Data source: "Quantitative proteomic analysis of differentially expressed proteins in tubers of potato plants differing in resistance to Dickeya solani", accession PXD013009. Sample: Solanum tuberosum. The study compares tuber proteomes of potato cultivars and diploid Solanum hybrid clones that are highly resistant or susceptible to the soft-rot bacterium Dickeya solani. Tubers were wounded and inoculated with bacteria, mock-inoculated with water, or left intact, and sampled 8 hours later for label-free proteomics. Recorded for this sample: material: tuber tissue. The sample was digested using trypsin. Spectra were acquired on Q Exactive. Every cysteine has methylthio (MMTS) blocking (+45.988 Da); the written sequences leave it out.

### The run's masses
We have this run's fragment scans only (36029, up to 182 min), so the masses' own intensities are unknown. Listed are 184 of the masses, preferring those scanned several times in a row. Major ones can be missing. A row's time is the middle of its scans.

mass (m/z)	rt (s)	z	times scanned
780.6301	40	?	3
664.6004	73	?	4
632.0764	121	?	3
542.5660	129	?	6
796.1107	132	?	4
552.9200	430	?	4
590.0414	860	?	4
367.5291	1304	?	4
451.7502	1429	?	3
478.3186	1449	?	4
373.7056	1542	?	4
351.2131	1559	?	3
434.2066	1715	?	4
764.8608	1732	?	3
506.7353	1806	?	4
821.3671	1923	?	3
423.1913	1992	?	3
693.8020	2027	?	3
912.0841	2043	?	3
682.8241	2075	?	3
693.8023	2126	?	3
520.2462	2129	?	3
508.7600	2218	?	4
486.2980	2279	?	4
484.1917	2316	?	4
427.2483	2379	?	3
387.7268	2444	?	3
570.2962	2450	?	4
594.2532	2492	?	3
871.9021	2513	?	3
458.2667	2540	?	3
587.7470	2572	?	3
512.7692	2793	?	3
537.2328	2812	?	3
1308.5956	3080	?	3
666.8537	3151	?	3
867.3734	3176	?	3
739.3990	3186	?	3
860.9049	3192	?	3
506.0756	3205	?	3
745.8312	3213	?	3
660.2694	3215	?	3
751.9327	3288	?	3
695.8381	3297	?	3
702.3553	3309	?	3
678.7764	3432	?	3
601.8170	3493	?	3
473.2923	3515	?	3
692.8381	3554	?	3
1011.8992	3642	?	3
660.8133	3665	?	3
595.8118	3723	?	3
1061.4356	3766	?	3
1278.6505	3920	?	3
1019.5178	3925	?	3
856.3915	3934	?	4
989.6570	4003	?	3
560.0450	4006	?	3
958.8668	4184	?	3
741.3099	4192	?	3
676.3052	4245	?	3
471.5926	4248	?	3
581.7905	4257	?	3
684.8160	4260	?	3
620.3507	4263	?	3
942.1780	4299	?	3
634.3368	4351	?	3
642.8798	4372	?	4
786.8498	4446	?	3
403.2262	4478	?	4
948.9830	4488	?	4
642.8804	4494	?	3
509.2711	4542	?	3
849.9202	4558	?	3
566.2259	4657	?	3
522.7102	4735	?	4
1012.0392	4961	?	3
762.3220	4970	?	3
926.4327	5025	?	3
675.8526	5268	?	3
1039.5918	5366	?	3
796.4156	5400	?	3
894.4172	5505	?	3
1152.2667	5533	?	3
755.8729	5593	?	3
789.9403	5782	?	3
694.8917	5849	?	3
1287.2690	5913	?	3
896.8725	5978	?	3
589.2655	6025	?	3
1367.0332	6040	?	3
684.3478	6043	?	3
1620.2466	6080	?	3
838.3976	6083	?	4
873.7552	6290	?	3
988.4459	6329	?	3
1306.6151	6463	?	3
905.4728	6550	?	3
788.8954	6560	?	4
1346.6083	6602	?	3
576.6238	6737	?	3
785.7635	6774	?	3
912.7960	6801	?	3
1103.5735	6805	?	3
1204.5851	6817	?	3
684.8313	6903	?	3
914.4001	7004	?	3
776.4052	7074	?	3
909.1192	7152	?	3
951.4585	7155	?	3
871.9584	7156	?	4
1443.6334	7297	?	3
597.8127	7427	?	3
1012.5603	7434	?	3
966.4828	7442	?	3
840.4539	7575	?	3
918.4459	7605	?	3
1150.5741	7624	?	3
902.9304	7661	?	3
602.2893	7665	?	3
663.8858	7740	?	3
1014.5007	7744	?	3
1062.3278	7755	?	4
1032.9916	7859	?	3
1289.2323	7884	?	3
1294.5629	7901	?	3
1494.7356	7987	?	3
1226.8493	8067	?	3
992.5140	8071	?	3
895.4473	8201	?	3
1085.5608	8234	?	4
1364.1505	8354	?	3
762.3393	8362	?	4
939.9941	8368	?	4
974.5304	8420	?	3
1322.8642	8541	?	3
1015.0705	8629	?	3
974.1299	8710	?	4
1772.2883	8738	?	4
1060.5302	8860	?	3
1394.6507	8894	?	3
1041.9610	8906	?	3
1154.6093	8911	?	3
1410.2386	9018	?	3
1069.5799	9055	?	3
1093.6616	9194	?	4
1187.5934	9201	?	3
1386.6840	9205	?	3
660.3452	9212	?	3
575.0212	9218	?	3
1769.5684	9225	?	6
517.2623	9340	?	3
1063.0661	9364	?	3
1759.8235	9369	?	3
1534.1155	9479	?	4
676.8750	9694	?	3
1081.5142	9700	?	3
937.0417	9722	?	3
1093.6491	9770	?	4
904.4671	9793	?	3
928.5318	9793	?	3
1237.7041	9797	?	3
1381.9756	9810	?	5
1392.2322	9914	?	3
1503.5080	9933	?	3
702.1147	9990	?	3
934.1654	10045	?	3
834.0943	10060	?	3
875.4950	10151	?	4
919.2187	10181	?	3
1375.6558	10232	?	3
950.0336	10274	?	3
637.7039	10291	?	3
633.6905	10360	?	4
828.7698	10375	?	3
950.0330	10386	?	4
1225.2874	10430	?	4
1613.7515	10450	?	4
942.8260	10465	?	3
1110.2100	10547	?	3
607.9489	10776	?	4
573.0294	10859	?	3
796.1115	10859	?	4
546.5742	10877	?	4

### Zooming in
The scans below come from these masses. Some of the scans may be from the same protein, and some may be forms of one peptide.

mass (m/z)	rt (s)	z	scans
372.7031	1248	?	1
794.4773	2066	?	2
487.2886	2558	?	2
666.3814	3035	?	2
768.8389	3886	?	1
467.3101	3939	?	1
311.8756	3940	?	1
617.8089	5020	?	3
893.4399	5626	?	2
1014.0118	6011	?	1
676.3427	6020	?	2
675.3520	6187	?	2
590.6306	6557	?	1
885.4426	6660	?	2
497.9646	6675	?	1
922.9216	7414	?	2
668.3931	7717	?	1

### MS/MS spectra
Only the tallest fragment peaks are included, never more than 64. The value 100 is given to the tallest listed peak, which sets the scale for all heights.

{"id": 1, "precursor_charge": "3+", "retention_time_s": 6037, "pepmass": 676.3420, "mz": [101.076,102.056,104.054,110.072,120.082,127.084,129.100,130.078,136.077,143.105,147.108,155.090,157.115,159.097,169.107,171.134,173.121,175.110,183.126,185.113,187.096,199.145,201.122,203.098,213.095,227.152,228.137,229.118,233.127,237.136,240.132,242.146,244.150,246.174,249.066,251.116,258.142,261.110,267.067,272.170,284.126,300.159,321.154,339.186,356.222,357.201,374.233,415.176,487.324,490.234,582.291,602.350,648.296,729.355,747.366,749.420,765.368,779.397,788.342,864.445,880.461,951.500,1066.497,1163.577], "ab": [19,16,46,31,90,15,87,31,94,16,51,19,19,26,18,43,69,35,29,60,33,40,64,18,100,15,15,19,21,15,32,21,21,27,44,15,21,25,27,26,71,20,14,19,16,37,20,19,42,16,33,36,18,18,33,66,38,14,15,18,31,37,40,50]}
Annotation:
136.077,Y immonium
120.082,F immonium
284.126,PDA internal
749.420,y6
1163.577,y10
104.054,M immonium
487.324,y4
951.500,y8
602.350,y5
747.366,b7-H2O
582.291,y10(2+)
240.132,b2-H2O
880.461,y7
258.142,b2
864.445,b8
648.296,b6-H2O
102.056,a1
Putative peptide: EKTGYSVVPDAMFDIQVK
Estimated probability: 99%
Source protein: Alpha-1,4 glucan phosphorylase L-1 isozyme, chloroplastic/amyloplastic (P04045)

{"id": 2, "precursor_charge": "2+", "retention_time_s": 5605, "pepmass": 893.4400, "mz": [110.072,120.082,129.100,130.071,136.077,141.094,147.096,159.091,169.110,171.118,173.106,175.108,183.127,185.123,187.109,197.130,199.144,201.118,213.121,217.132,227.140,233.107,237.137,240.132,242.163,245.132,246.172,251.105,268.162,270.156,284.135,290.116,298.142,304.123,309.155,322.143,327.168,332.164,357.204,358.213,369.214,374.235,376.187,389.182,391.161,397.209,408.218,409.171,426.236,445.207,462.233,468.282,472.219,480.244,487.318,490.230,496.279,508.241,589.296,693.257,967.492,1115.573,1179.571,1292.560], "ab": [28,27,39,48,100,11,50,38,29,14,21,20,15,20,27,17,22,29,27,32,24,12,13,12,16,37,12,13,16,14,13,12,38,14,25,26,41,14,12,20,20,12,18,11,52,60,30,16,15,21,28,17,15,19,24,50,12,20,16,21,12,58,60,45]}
Annotation:
136.077,Y immonium
1179.571,y10
1115.573,y10-CH4SO
391.161,b4-H2O
490.230,b5-H2O
129.100,y1-H2O
120.082,F immonium
322.143,b3
487.318,y4
693.257,PDAM(+15.99)FD internal
508.241,b5
480.244,a5
376.187,FDI internal
409.171,b4
589.296,b6-H2O
374.235,y3
967.492,y8
Putative peptide: TGYSVVPDAM(+15.99)FDIQVK
Estimated probability: 90%
Source protein: Alpha-1,4 glucan phosphorylase L-1 isozyme, chloroplastic/amyloplastic (P04045)

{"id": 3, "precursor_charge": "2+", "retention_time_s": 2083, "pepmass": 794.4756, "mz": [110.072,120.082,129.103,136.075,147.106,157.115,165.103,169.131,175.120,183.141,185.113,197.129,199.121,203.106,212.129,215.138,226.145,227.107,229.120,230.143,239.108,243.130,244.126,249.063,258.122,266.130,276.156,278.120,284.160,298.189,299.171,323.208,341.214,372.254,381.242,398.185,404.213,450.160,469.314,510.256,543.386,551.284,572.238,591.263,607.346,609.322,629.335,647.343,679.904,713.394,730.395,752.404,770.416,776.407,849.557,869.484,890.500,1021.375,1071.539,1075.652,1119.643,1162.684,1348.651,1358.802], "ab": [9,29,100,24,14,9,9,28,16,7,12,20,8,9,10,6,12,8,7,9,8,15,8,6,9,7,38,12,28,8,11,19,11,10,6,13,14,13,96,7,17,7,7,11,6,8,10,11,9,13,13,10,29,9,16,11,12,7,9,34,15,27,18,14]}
Annotation:
129.103,y1-H2O
469.314,y4
1075.652,y10
284.160,PVS internal
1162.684,y11
323.208,PPK internal
849.557,y8
1119.643,b11
1358.802,y13
679.904,y13(2+)
510.256,PVSPE internal
607.346,PEPAVI internal
Putative peptide: KTPVSPEPAVIPPKK
Estimated probability: 90%
Source protein: Alpha-1,4 glucan phosphorylase L-1 isozyme, chloroplastic/amyloplastic (P04045)

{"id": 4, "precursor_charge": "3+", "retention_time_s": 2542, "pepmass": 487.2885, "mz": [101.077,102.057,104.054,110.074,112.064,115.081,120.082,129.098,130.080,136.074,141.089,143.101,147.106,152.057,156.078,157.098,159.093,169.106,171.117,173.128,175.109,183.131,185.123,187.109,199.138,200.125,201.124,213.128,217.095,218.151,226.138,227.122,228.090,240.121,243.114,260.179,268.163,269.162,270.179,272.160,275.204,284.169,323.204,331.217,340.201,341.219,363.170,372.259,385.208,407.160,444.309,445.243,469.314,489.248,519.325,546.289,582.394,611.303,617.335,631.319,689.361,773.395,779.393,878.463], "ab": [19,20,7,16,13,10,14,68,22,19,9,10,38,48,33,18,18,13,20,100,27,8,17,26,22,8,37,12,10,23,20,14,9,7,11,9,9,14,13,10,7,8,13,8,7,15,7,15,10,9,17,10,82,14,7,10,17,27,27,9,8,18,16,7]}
Annotation:
469.314,y4
611.303,b6
582.394,y5
779.393,b8
372.259,y3
270.179,a3
385.208,b4
275.204,y2
878.463,b9
Putative peptide: TPVSPEPAVIPPKK
Estimated probability: 98%
Source protein: Alpha-1,4 glucan phosphorylase L-1 isozyme, chloroplastic/amyloplastic (P04045)

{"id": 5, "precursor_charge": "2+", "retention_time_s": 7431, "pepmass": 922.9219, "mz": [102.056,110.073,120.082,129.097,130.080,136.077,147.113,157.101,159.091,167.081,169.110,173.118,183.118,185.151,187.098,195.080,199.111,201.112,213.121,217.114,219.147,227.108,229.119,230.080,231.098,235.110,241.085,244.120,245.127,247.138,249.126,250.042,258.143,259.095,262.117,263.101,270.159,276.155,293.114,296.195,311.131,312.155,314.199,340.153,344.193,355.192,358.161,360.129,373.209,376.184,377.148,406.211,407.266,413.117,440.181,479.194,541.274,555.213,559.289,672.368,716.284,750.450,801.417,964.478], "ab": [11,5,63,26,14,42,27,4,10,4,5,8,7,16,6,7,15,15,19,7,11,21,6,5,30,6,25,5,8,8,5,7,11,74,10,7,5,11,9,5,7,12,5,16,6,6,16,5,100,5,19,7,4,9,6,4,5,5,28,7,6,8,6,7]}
Annotation:
373.209,y3
259.095,b2
120.082,F immonium
136.077,Y immonium
231.098,a2
559.289,y4
147.113,y1
241.085,b2-H2O
377.148,FND internal
358.161,b3
340.153,b3-H2O
276.155,y2
102.056,a1
258.143,y2-H2O
159.091,W immonium
262.117,FN internal
293.114,YE internal
263.101,DF internal
672.368,y5
964.478,y7
801.417,y6
716.284,b6-H2O
355.192,y3-H2O
229.119,EV internal
440.181,FYE internal
235.110,DF-CO internal
555.213,DFYE internal
376.184,EVF internal
541.274,y4-H2O
Putative peptide: EEVFNDFYELWPEK
Estimated probability: 99%
Source protein: Alpha-1,4 glucan phosphorylase L-1 isozyme, chloroplastic/amyloplastic (P04045)

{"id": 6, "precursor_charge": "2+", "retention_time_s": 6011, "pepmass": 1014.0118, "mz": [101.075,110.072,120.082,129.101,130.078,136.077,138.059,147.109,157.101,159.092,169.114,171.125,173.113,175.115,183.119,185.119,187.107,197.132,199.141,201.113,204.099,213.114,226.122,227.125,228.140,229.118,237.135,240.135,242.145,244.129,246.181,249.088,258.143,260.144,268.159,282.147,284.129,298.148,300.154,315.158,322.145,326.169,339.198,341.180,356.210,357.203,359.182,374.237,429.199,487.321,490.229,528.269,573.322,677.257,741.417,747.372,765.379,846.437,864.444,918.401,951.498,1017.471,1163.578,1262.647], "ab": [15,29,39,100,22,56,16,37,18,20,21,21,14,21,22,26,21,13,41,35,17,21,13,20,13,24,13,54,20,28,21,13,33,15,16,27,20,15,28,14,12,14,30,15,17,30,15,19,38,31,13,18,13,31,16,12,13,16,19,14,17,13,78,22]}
Same neutral mass as scan 1, at another charge and at about the same time. The peaks in common include that scan's b2, b8, y4, y8 and y10.
Annotation:
129.101,y1-H2O
1163.578,y10
136.077,Y immonium
240.135,b2-H2O
120.082,F immonium
258.143,b2
677.257,PDAMFD internal
487.321,y4
1262.647,y11
246.181,y2
374.237,y3
864.444,b8
951.498,y8
846.437,b8-H2O
341.180,b3-H2O
765.379,b7
747.372,b7-H2O
Putative peptide: EKTGYSVVPDAMFDIQVK
Estimated probability: 90%
Source protein: Alpha-1,4 glucan phosphorylase L-1 isozyme, chloroplastic/amyloplastic (P04045)

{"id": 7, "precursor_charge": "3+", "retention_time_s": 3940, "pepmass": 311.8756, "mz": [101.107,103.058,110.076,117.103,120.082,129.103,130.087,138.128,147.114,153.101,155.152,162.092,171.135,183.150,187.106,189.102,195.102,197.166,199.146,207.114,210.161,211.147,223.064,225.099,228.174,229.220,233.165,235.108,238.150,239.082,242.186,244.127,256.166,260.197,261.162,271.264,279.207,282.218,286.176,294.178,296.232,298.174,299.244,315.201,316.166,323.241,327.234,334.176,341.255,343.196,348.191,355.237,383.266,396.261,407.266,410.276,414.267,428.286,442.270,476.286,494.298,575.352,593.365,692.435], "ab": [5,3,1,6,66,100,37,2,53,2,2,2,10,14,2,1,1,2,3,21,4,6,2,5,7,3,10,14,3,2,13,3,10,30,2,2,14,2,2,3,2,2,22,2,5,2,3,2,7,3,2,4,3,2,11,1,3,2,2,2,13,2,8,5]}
Annotation:
129.103,y1-H2O
120.082,F immonium
147.114,y1
130.087,y1-NH3
260.197,y2
207.114,SF-CO internal
235.108,SF internal
494.298,y4
242.186,b2
407.266,y3
233.165,FL-CO internal
593.365,y5
341.255,b3
692.435,y6
101.107,K immonium
316.166,VSF-H2O internal
199.146,VV internal
334.176,VSF internal
187.106,VS internal
476.286,y4-H2O
261.162,FL internal
348.191,SFL internal
323.241,b3-H2O
286.176,VVS internal
575.352,y5-H2O
Putative peptide: IKVVSFLK
Estimated probability: 99%
Source protein: Alpha-1,4 glucan phosphorylase L-1 isozyme, chloroplastic/amyloplastic (P04045)

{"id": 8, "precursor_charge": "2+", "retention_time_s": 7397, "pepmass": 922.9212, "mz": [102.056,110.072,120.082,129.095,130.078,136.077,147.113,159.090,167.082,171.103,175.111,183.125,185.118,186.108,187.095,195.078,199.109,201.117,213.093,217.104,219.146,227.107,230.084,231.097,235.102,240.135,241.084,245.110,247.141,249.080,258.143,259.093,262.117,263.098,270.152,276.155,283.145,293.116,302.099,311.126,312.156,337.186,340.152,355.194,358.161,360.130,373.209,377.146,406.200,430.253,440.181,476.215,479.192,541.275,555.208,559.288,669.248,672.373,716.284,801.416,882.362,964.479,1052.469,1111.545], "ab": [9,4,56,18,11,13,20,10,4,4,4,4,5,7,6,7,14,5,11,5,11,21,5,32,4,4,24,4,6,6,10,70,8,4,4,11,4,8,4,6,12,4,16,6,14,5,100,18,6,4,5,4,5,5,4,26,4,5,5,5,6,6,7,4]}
Same precursor as scan 5. The peaks in common include scan 5's b3, y1, y2, y3, y4, y5, y6 and y7.
Annotation:
373.209,y3
259.093,b2
120.082,F immonium
231.097,a2
559.288,y4
241.084,b2-H2O
147.113,y1
377.146,FND internal
340.152,b3-H2O
358.161,b3
136.077,Y immonium
276.155,y2
159.090,W immonium
258.143,y2-H2O
102.056,a1
262.117,FN internal
293.116,YE internal
964.479,y7
406.200,YEL internal
716.284,b6-H2O
672.373,y5
440.181,FYE internal
801.416,y6
541.275,y4-H2O
555.208,DFYE internal
1111.545,y8
476.215,VFND internal
Putative peptide: EEVFNDFYELWPEK
Estimated probability: 99%
Source protein: Alpha-1,4 glucan phosphorylase L-1 isozyme, chloroplastic/amyloplastic (P04045)

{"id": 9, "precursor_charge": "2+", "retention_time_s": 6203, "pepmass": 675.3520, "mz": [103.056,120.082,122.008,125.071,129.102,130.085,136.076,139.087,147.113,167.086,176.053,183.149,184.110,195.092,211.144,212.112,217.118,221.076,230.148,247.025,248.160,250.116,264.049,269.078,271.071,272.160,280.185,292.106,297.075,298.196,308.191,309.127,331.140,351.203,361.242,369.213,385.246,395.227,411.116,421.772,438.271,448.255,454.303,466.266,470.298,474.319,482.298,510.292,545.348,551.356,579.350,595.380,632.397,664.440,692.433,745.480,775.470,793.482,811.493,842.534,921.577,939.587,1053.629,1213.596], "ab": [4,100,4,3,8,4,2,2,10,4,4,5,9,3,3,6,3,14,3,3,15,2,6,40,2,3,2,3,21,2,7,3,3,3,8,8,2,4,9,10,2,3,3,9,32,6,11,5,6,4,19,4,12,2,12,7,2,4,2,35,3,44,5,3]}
Annotation:
120.082,F immonium
939.587,y9
269.078,a2
842.534,y8
470.298,y9(2+)
297.075,b2
579.350,PPLSAI internal
248.160,y2
632.397,y6
482.298,PLSAI internal
421.772,y8(2+)
147.113,y1
466.266,PPLSA internal
411.116,b3
361.242,y3
369.213,PLSA internal
129.102,y1-H2O
308.191,y6-NH3(2+)
745.480,y7
264.049,CN internal
183.149,PL-CO internal
1053.629,y10
130.085,y1-NH3
395.227,PPLS internal
595.380,PLSAII internal
211.144,PL internal
272.160,LSA internal
921.577,y9-H2O
230.148,y2-H2O
385.246,LSAI internal
Putative peptide: FCNPPLSAIITK
Estimated probability: 99%
Source protein: Alpha-1,4 glucan phosphorylase L-1 isozyme, chloroplastic/amyloplastic (P04045)

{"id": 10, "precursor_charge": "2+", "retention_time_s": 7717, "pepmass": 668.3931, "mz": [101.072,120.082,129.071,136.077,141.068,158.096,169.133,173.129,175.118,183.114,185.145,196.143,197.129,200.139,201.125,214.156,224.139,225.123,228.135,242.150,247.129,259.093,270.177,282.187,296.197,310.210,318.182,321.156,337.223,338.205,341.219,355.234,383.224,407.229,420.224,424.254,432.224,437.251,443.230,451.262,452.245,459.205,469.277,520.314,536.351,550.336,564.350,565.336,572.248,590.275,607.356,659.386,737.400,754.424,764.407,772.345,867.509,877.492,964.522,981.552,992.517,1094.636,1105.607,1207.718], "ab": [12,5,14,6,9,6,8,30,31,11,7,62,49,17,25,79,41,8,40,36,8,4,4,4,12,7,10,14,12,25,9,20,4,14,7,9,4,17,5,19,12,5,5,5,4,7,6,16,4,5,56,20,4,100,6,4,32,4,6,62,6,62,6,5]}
Annotation:
754.424,y6
214.156,a2
1094.636,y9
981.552,y8
607.356,y5
224.139,b2-H2O
228.135,LN internal
242.150,b2
867.509,y7
175.118,y1
338.205,b3-NH3
355.234,b3
659.386,precursor-H2O(2+)
451.262,b4-H2O
200.139,LN-CO internal
437.251,y3
565.336,b5-NH3
321.156,y2-NH3
452.245,b4-NH3
101.072,a1
337.223,b3-H2O
318.182,IFG internal
341.219,LLN internal
225.123,b2-NH3
420.224,y3-NH3
550.336,y4
136.077,Y immonium
964.522,y8-NH3
564.350,b5-H2O
120.082,F immonium
469.277,b4
1207.718,y10
432.224,NIFG internal
737.400,y6-NH3
Putative peptide: QLLNIFGIVYR
Estimated probability: 99%
Source protein: Alpha-1,4 glucan phosphorylase L-1 isozyme, chloroplastic/amyloplastic (P04045) (or a close relative)

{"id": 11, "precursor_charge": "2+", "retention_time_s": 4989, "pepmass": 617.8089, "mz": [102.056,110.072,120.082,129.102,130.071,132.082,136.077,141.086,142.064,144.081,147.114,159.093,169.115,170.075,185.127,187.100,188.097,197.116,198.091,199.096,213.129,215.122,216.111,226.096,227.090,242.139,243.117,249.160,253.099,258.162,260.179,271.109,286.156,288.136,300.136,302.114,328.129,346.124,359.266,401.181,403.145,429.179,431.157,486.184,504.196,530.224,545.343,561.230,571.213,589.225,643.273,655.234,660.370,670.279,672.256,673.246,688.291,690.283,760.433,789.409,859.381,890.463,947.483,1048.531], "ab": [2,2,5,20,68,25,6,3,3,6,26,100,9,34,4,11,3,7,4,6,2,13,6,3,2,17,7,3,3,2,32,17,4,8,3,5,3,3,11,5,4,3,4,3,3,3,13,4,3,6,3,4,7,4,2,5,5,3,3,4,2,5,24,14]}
Annotation:
159.093,W immonium
147.114,y1
947.483,y8
129.102,y1-H2O
1048.531,y9
545.343,y4
359.266,y3
288.136,b2
660.370,y5
401.181,DWV internal
890.463,y7
403.145,GTED internal
789.409,y6
431.157,EDW internal
346.124,TED internal
690.283,b6
530.224,EDWV internal
672.256,b6-H2O
102.056,E immonium
Putative peptide: WTGTEDWVLK
Estimated probability: 99%
Source protein: Alpha-1,4 glucan phosphorylase L-1 isozyme, chloroplastic/amyloplastic (P04045)

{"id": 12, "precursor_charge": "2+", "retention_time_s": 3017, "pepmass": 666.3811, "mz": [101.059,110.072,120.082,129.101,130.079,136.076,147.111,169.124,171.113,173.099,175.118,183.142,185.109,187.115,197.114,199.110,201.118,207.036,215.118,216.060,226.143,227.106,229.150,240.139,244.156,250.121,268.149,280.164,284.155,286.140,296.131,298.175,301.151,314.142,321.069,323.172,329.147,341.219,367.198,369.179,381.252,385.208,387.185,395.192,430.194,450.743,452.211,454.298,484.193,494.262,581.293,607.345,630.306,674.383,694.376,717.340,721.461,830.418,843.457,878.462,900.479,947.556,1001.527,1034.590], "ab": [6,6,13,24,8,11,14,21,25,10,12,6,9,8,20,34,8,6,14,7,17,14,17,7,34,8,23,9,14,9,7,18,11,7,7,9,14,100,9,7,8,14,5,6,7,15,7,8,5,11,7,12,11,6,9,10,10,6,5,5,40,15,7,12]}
Compared with scan 4, the neutral mass is about 128.10 Da lighter. Shared peaks include that scan's b4 and b9. Shifted by that mass: scan 4's y2 to 147.111 (y1 here), y4 to 341.219 (y3 here), y5 to 454.298 (y4 here).
Annotation:
341.219,y3
199.110,b2
171.113,a2
129.101,y1-H2O
298.175,b3
947.556,y9
147.111,y1
385.208,b4
1034.590,y10
607.345,y12-NH3(2+)
494.262,PEPAV internal
721.461,y7
280.164,b3-H2O
367.198,b4-H2O
381.252,PAVI internal
454.298,y4
395.192,PEPA internal
878.462,b9
Putative peptide: TPVSPEPAVIPPK
Estimated probability: 99%
Source protein: Alpha-1,4 glucan phosphorylase L-1 isozyme, chloroplastic/amyloplastic (P04045)

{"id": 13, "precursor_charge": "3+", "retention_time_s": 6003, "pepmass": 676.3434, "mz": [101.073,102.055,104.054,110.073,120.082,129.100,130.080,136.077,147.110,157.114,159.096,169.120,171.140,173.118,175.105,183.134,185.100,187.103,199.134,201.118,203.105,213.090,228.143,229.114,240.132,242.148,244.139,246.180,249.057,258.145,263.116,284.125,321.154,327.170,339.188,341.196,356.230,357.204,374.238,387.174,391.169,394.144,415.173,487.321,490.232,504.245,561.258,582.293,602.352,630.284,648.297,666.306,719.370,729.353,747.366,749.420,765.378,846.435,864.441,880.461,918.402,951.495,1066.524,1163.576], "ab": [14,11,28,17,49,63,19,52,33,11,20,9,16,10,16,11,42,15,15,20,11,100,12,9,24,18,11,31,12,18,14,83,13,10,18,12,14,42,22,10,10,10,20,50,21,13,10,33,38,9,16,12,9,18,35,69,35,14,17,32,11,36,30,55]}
The same neutral mass as scan 6, in a different charge state and at about the same time. Shared peaks include scan 6's b2, b7, b8, y2, y3, y4, y8 and y10.
Annotation:
284.125,PDA internal
749.420,y6
1163.576,y10
136.077,Y immonium
487.321,y4
120.082,F immonium
602.352,y5
951.495,y8
747.366,b7-H2O
765.378,b7
582.293,y10(2+)
147.110,y1
880.461,y7
246.180,y2
1066.524,y9
104.054,M immonium
240.132,b2-H2O
374.238,y3
258.145,b2
242.148,IQ internal
864.441,b8
648.297,b6-H2O
846.435,b8-H2O
356.230,y3-H2O
504.245,FDIQ internal
666.306,b6
102.055,a1
394.144,MFD internal
561.258,b5-H2O
Putative peptide: EKTGYSVVPDAMFDIQVK
Estimated probability: 99%
Source protein: Alpha-1,4 glucan phosphorylase L-1 isozyme, chloroplastic/amyloplastic (P04045)

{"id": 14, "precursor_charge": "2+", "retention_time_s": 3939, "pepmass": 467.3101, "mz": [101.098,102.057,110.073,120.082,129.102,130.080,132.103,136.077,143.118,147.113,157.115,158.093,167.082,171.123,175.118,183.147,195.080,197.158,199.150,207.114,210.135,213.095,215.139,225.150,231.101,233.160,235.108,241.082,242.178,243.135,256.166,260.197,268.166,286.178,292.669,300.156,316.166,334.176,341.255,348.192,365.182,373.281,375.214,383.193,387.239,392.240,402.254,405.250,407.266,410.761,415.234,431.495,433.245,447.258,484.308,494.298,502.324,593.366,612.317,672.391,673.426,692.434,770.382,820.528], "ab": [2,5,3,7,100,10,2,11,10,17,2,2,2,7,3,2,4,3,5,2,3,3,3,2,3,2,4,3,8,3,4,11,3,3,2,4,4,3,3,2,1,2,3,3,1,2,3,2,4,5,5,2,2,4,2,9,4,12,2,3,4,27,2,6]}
Same neutral mass as scan 7, at another charge and at about the same time. Shared peaks include that scan's b3, y1, y2, y3, y4, y5 and y6.
Annotation:
129.102,y1-H2O
692.434,y6
147.113,y1
593.366,y5
260.197,y2
494.298,y4
120.082,F immonium
820.528,y7
447.258,VSFL internal
407.266,y3
316.166,VSF-H2O internal
286.178,VVS internal
341.255,b3
402.254,y7-NH3(2+)
334.176,VSF internal
268.166,VVS-H2O internal
348.192,SFL internal
433.245,VVSF internal
Putative peptide: IKVVSFLK
Estimated probability: 99%
Source protein: Alpha-1,4 glucan phosphorylase L-1 isozyme, chloroplastic/amyloplastic (P04045)

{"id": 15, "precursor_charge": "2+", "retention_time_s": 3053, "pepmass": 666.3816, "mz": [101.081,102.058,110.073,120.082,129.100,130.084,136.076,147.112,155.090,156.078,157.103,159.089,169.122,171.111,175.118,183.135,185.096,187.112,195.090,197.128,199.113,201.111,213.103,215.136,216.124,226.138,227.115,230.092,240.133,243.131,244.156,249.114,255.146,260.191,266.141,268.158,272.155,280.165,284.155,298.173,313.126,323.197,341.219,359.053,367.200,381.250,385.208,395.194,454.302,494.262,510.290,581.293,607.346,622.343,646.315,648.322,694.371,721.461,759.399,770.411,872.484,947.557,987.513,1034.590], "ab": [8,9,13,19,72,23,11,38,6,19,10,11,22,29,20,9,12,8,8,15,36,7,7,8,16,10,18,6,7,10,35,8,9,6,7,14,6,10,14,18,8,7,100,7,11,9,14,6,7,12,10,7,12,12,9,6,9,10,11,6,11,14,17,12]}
The same precursor as scan 12. Shared peaks include that scan's b3, b4, y1, y3, y4, y7, y9 and y10.
Annotation:
341.219,y3
147.112,y1
171.111,a2
298.173,b3
385.208,b4
947.557,y9
1034.590,y10
607.346,y12-NH3(2+)
494.262,PEPAV internal
367.200,b4-H2O
721.461,y7
280.165,b3-H2O
381.250,PAVI internal
454.302,y4
395.194,PEPA internal
Putative peptide: TPVSPEPAVIPPK
Estimated probability: 99%
Source protein: Alpha-1,4 glucan phosphorylase L-1 isozyme, chloroplastic/amyloplastic (P04045)

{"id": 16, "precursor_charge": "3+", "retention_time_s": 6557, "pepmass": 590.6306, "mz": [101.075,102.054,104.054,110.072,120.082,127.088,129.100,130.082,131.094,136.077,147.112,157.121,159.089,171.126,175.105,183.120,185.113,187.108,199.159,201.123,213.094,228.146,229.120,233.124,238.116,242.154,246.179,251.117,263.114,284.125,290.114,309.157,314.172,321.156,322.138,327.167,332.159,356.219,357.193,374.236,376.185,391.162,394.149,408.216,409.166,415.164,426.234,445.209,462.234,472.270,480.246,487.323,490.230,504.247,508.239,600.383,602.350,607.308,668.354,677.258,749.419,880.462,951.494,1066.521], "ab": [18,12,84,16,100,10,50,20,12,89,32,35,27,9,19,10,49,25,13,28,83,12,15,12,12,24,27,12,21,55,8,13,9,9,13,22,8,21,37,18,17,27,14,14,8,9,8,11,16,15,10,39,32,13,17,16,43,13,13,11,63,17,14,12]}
Compared with scan 2, the neutral mass is about 16.00 Da lighter. Shared peaks include that scan's b3, b4, b5, y3 and y4. Moved by the same mass: scan 2's y8 to 951.494.
Annotation:
120.082,F immonium
136.077,Y immonium
104.054,M immonium
749.419,y6
284.125,PDA internal
602.350,y5
487.323,y4
490.230,b5-H2O
147.112,y1
391.162,b4-H2O
246.179,y2
187.108,SV internal
374.236,y3
376.185,FDI internal
508.239,b5
880.462,y7
951.494,y8
504.247,FDIQ internal
607.308,b6
322.138,b3
1066.521,y9
677.258,PDAMFD internal
480.246,a5
415.164,PDAM internal
409.166,b4
Putative peptide: TGYSVVPDAMFDIQVK
Estimated probability: 99%
Source protein: Alpha-1,4 glucan phosphorylase L-1 isozyme, chloroplastic/amyloplastic (P04045)

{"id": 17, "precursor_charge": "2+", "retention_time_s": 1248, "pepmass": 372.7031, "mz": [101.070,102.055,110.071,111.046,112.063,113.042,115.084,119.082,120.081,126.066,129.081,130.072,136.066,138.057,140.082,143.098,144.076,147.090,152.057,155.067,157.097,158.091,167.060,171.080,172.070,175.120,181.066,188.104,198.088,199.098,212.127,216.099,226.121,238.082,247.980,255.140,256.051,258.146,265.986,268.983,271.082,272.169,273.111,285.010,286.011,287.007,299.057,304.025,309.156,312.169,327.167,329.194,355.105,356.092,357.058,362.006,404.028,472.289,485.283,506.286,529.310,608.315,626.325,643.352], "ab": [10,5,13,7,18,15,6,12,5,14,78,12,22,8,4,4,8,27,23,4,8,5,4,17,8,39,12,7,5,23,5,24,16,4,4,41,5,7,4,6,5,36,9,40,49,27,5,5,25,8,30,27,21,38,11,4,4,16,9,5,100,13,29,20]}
Annotation:
529.310,y5
175.120,y1
272.169,y2
626.325,y6-NH3
216.099,b2
643.352,y6
472.289,y4
188.104,a2
258.146,GVT internal
158.091,y1-NH3
198.088,b2-H2O
Putative peptide: TNGVTPR
Estimated probability: 98%
Source protein: Alpha-1,4 glucan phosphorylase L-1 isozyme, chloroplastic/amyloplastic (P04045) (or a close relative)

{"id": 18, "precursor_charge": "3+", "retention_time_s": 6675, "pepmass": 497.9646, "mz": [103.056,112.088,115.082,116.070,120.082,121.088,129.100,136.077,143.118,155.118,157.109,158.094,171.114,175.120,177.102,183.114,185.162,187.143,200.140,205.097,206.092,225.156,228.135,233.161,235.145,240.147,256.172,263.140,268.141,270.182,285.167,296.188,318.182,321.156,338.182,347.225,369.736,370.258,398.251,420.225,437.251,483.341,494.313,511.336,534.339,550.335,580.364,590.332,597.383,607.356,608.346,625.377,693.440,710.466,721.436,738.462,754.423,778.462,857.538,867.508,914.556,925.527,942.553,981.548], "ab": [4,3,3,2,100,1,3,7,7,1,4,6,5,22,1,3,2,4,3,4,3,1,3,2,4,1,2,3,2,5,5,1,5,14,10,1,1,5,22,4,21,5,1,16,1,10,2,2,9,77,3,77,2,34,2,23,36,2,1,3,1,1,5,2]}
Compared with scan 10, the neutral mass is about 156.10 Da heavier. Recurring here: that scan's y1, y3, y4, y5, y6, y7 and y8. Shifted by that mass: scan 10's b2 to 398.251 (b3 here), b3 to 511.336 (b4 here), b4 to 625.377 (b5 here).
Annotation:
120.082,F immonium
625.377,b5
607.356,y5
754.423,y6
710.466,a6
738.462,b6
398.251,b3
175.120,y1
437.251,y3
511.336,b4
321.156,y2-NH3
338.182,y2
550.335,y4
597.383,a5
143.118,GI-CO internal
136.077,Y immonium
158.094,y1-NH3
270.182,GIV internal
285.167,b2
171.114,GI internal
370.258,a3
318.182,IFG internal
942.553,b8
483.341,a4
157.109,y1-H2O
420.225,y3-NH3
205.097,FG internal
235.145,VY-CO internal
867.508,y7
228.135,LN internal
112.088,R-NH3 immonium
608.346,b5-NH3
200.140,LN-CO internal
263.140,VY internal
721.436,b6-NH3
590.332,y5-NH3
256.172,b4(2+)
268.141,b2-NH3
981.548,y8
177.102,FG-CO internal
914.556,a8
494.313,b4-NH3
925.527,b8-NH3
369.736,b6(2+)
Putative peptide: RQLLNIFGIVYR
Estimated probability: 99%
Source protein: Alpha-1,4 glucan phosphorylase L-1 isozyme, chloroplastic/amyloplastic (P04045) (or a close relative)

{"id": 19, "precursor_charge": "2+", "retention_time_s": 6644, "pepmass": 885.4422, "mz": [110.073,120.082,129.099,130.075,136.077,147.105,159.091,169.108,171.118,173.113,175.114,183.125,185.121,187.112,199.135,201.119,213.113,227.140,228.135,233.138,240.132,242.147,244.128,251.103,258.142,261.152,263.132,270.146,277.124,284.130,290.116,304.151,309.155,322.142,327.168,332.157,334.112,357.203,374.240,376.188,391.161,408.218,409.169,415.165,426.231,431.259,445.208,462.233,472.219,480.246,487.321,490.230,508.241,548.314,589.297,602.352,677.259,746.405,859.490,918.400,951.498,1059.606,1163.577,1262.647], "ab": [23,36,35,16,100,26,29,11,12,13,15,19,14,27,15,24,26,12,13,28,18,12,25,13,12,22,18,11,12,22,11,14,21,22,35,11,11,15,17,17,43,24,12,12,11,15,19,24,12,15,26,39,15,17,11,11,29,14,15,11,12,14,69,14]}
The same neutral mass as scan 16, in a different charge state. Shared peaks include scan 16's b3, b4, b5, y3, y4, y5 and y8.
Annotation:
136.077,Y immonium
1163.577,y10
391.161,b4-H2O
490.230,b5-H2O
120.082,F immonium
677.259,PDAMFD internal
487.321,y4
322.142,b3
376.188,FDI internal
374.240,y3
480.246,a5
508.241,b5
1262.647,y11
415.165,PDAM internal
409.169,b4
951.498,y8
589.297,b6-H2O
602.352,y5
Putative peptide: TGYSVVPDAMFDIQVK
Estimated probability: 99%
Source protein: Alpha-1,4 glucan phosphorylase L-1 isozyme, chloroplastic/amyloplastic (P04045)

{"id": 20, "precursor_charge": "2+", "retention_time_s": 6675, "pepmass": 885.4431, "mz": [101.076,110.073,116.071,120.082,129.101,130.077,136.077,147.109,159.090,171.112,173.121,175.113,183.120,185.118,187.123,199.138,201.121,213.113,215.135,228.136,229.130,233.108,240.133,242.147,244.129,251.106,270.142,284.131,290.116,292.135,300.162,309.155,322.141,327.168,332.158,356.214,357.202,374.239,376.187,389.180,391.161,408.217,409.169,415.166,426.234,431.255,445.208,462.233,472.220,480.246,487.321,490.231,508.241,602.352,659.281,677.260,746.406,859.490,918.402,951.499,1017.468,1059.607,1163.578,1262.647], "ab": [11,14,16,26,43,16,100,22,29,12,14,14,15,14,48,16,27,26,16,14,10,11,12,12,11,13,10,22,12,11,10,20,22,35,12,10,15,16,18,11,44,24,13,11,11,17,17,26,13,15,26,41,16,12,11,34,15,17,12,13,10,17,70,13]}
Same neutral mass as scan 16, at another charge, but 2 min later. The peaks in common include scan 16's b3, b4, b5, y3, y4, y5 and y8.
Annotation:
136.077,Y immonium
1163.578,y10
391.161,b4-H2O
490.231,b5-H2O
677.260,PDAMFD internal
120.082,F immonium
487.321,y4
322.141,b3
376.187,FDI internal
508.241,b5
374.239,y3
480.246,a5
409.169,b4
1262.647,y11
951.499,y8
602.352,y5
415.166,PDAM internal
Putative peptide: TGYSVVPDAMFDIQVK
Estimated probability: 99%
Source protein: Alpha-1,4 glucan phosphorylase L-1 isozyme, chloroplastic/amyloplastic (P04045)

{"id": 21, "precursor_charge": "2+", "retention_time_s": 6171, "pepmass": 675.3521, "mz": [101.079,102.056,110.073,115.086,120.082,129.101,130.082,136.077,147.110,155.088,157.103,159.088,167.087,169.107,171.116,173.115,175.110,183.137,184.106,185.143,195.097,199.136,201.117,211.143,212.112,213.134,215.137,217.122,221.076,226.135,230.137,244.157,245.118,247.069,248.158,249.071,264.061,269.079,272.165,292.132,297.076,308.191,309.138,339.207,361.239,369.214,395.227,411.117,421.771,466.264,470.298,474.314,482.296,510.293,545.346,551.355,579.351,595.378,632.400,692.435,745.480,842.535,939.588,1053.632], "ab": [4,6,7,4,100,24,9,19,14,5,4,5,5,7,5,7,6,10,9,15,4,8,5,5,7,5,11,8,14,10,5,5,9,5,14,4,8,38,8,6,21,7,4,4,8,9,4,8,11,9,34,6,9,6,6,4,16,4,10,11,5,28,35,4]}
The same precursor as scan 9. Shared peaks include scan 9's y3, y6, y7, y8, y8(2+), y9, y9(2+) and y10.
Annotation:
120.082,F immonium
269.079,a2
939.588,y9
470.298,y9(2+)
842.535,y8
129.101,y1-H2O
297.076,b2
579.351,PPLSAI internal
248.158,y2
421.771,y8(2+)
632.400,y6
369.214,PLSA internal
466.264,PPLSA internal
482.296,PLSAI internal
361.239,y3
411.117,b3
308.191,y6-NH3(2+)
745.480,y7
211.143,PL internal
595.378,PLSAII internal
1053.632,y10
395.227,PPLS internal
Putative peptide: FCNPPLSAIITK
Estimated probability: 99%
Source protein: Alpha-1,4 glucan phosphorylase L-1 isozyme, chloroplastic/amyloplastic (P04045)

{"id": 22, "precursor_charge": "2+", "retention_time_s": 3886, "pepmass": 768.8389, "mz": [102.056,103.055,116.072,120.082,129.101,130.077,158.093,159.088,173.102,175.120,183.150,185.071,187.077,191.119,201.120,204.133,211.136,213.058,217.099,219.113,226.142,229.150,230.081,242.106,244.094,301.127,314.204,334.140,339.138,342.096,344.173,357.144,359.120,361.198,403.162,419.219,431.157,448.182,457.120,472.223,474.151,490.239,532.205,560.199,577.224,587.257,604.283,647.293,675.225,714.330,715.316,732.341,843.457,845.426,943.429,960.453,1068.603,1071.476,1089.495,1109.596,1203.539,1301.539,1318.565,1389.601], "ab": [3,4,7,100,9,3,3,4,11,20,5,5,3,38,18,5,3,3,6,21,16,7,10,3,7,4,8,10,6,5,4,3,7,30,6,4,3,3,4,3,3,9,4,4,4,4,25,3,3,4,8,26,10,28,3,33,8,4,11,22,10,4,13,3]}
Annotation:
120.082,F immonium
191.119,a2
960.453,y7
361.198,y2
845.426,y6
732.341,y5
604.283,y4
219.113,b2
175.120,y1
1318.565,y10
1089.495,y8
334.140,b3
1203.539,y9
490.239,y3
715.316,y5-NH3
244.094,NE internal
359.120,DNE internal
1301.539,y10-NH3
577.224,b5
587.257,y4-NH3
714.330,y5-H2O
1071.476,y8-H2O
560.199,b5-NH3
344.173,y2-NH3
431.157,b4-NH3
943.429,y7-NH3
675.225,b6-NH3
158.093,y1-NH3
1389.601,y11
102.056,E immonium
448.182,b4
Putative peptide: FADNEDLQNEWR
Estimated probability: 99%
Source protein: Alpha-1,4 glucan phosphorylase L-1 isozyme, chloroplastic/amyloplastic (P04045)

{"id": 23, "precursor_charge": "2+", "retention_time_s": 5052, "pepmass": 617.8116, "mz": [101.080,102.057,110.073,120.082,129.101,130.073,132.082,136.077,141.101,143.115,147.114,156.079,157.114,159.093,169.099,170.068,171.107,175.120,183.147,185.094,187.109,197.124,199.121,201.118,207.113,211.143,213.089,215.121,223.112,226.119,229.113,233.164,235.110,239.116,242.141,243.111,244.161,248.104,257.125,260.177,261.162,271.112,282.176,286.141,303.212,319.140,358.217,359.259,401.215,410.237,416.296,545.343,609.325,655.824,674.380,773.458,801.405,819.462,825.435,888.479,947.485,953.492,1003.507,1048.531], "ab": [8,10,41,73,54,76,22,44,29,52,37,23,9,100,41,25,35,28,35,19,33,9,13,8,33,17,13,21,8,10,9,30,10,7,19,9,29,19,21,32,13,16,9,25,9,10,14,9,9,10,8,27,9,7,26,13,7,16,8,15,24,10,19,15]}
Same precursor as scan 11. Shared peaks include that scan's y1, y3, y4, y8 and y9.
Annotation:
159.093,W immonium
129.101,y1-H2O
147.114,y1
545.343,y4
947.485,y8
1048.531,y9
102.057,E immonium
359.259,y3
Putative peptide: WTGTEDWVLK
Estimated probability: 90%
Source protein: Alpha-1,4 glucan phosphorylase L-1 isozyme, chloroplastic/amyloplastic (P04045)

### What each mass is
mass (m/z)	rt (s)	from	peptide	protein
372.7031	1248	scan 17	TNGVTPR	Alpha-1,4 glucan phosphorylase L-1 isozyme, chloroplastic/amyloplastic (P04045) (or a close relative)
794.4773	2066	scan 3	KTPVSPEPAVIPPKK	Alpha-1,4 glucan phosphorylase L-1 isozyme, chloroplastic/amyloplastic (P04045)
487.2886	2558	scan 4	TPVSPEPAVIPPKK	Alpha-1,4 glucan phosphorylase L-1 isozyme, chloroplastic/amyloplastic (P04045)
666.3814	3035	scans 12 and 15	TPVSPEPAVIPPK	Alpha-1,4 glucan phosphorylase L-1 isozyme, chloroplastic/amyloplastic (P04045)
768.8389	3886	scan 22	FADNEDLQNEWR	Alpha-1,4 glucan phosphorylase L-1 isozyme, chloroplastic/amyloplastic (P04045)
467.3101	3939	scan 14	IKVVSFLK	Alpha-1,4 glucan phosphorylase L-1 isozyme, chloroplastic/amyloplastic (P04045)
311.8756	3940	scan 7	IKVVSFLK	Alpha-1,4 glucan phosphorylase L-1 isozyme, chloroplastic/amyloplastic (P04045)
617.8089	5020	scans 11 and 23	WTGTEDWVLK	Alpha-1,4 glucan phosphorylase L-1 isozyme, chloroplastic/amyloplastic (P04045)
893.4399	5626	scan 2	TGYSVVPDAM(+15.99)FDIQVK	Alpha-1,4 glucan phosphorylase L-1 isozyme, chloroplastic/amyloplastic (P04045)
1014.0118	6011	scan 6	EKTGYSVVPDAMFDIQVK	Alpha-1,4 glucan phosphorylase L-1 isozyme, chloroplastic/amyloplastic (P04045)
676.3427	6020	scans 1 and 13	EKTGYSVVPDAMFDIQVK	Alpha-1,4 glucan phosphorylase L-1 isozyme, chloroplastic/amyloplastic (P04045)
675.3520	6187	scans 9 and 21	FCNPPLSAIITK	Alpha-1,4 glucan phosphorylase L-1 isozyme, chloroplastic/amyloplastic (P04045)
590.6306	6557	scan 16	TGYSVVPDAMFDIQVK	Alpha-1,4 glucan phosphorylase L-1 isozyme, chloroplastic/amyloplastic (P04045)
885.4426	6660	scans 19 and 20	TGYSVVPDAMFDIQVK	Alpha-1,4 glucan phosphorylase L-1 isozyme, chloroplastic/amyloplastic (P04045)
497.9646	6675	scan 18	RQLLNIFGIVYR	Alpha-1,4 glucan phosphorylase L-1 isozyme, chloroplastic/amyloplastic (P04045) (or a close relative)
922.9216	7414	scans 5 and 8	EEVFNDFYELWPEK	Alpha-1,4 glucan phosphorylase L-1 isozyme, chloroplastic/amyloplastic (P04045)
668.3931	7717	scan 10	QLLNIFGIVYR	Alpha-1,4 glucan phosphorylase L-1 isozyme, chloroplastic/amyloplastic (P04045) (or a close relative)

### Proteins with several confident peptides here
- Scans 1, 2, 3, 4, 5, 6, 7, 8, 9, 10, 11, 12, 13, 14, 15, 16, 17, 18, 19, 20, 21, 22 and 23: 13 peptides of Alpha-1,4 glucan phosphorylase L-1 isozyme, chloroplastic/amyloplastic (P04045). These scans cover residues 551-565, 592-605, 610-616, 621-642, 652-663, 671-696 and 703-714 of its 966 residues. 3 of the peptides could also come from a close relative.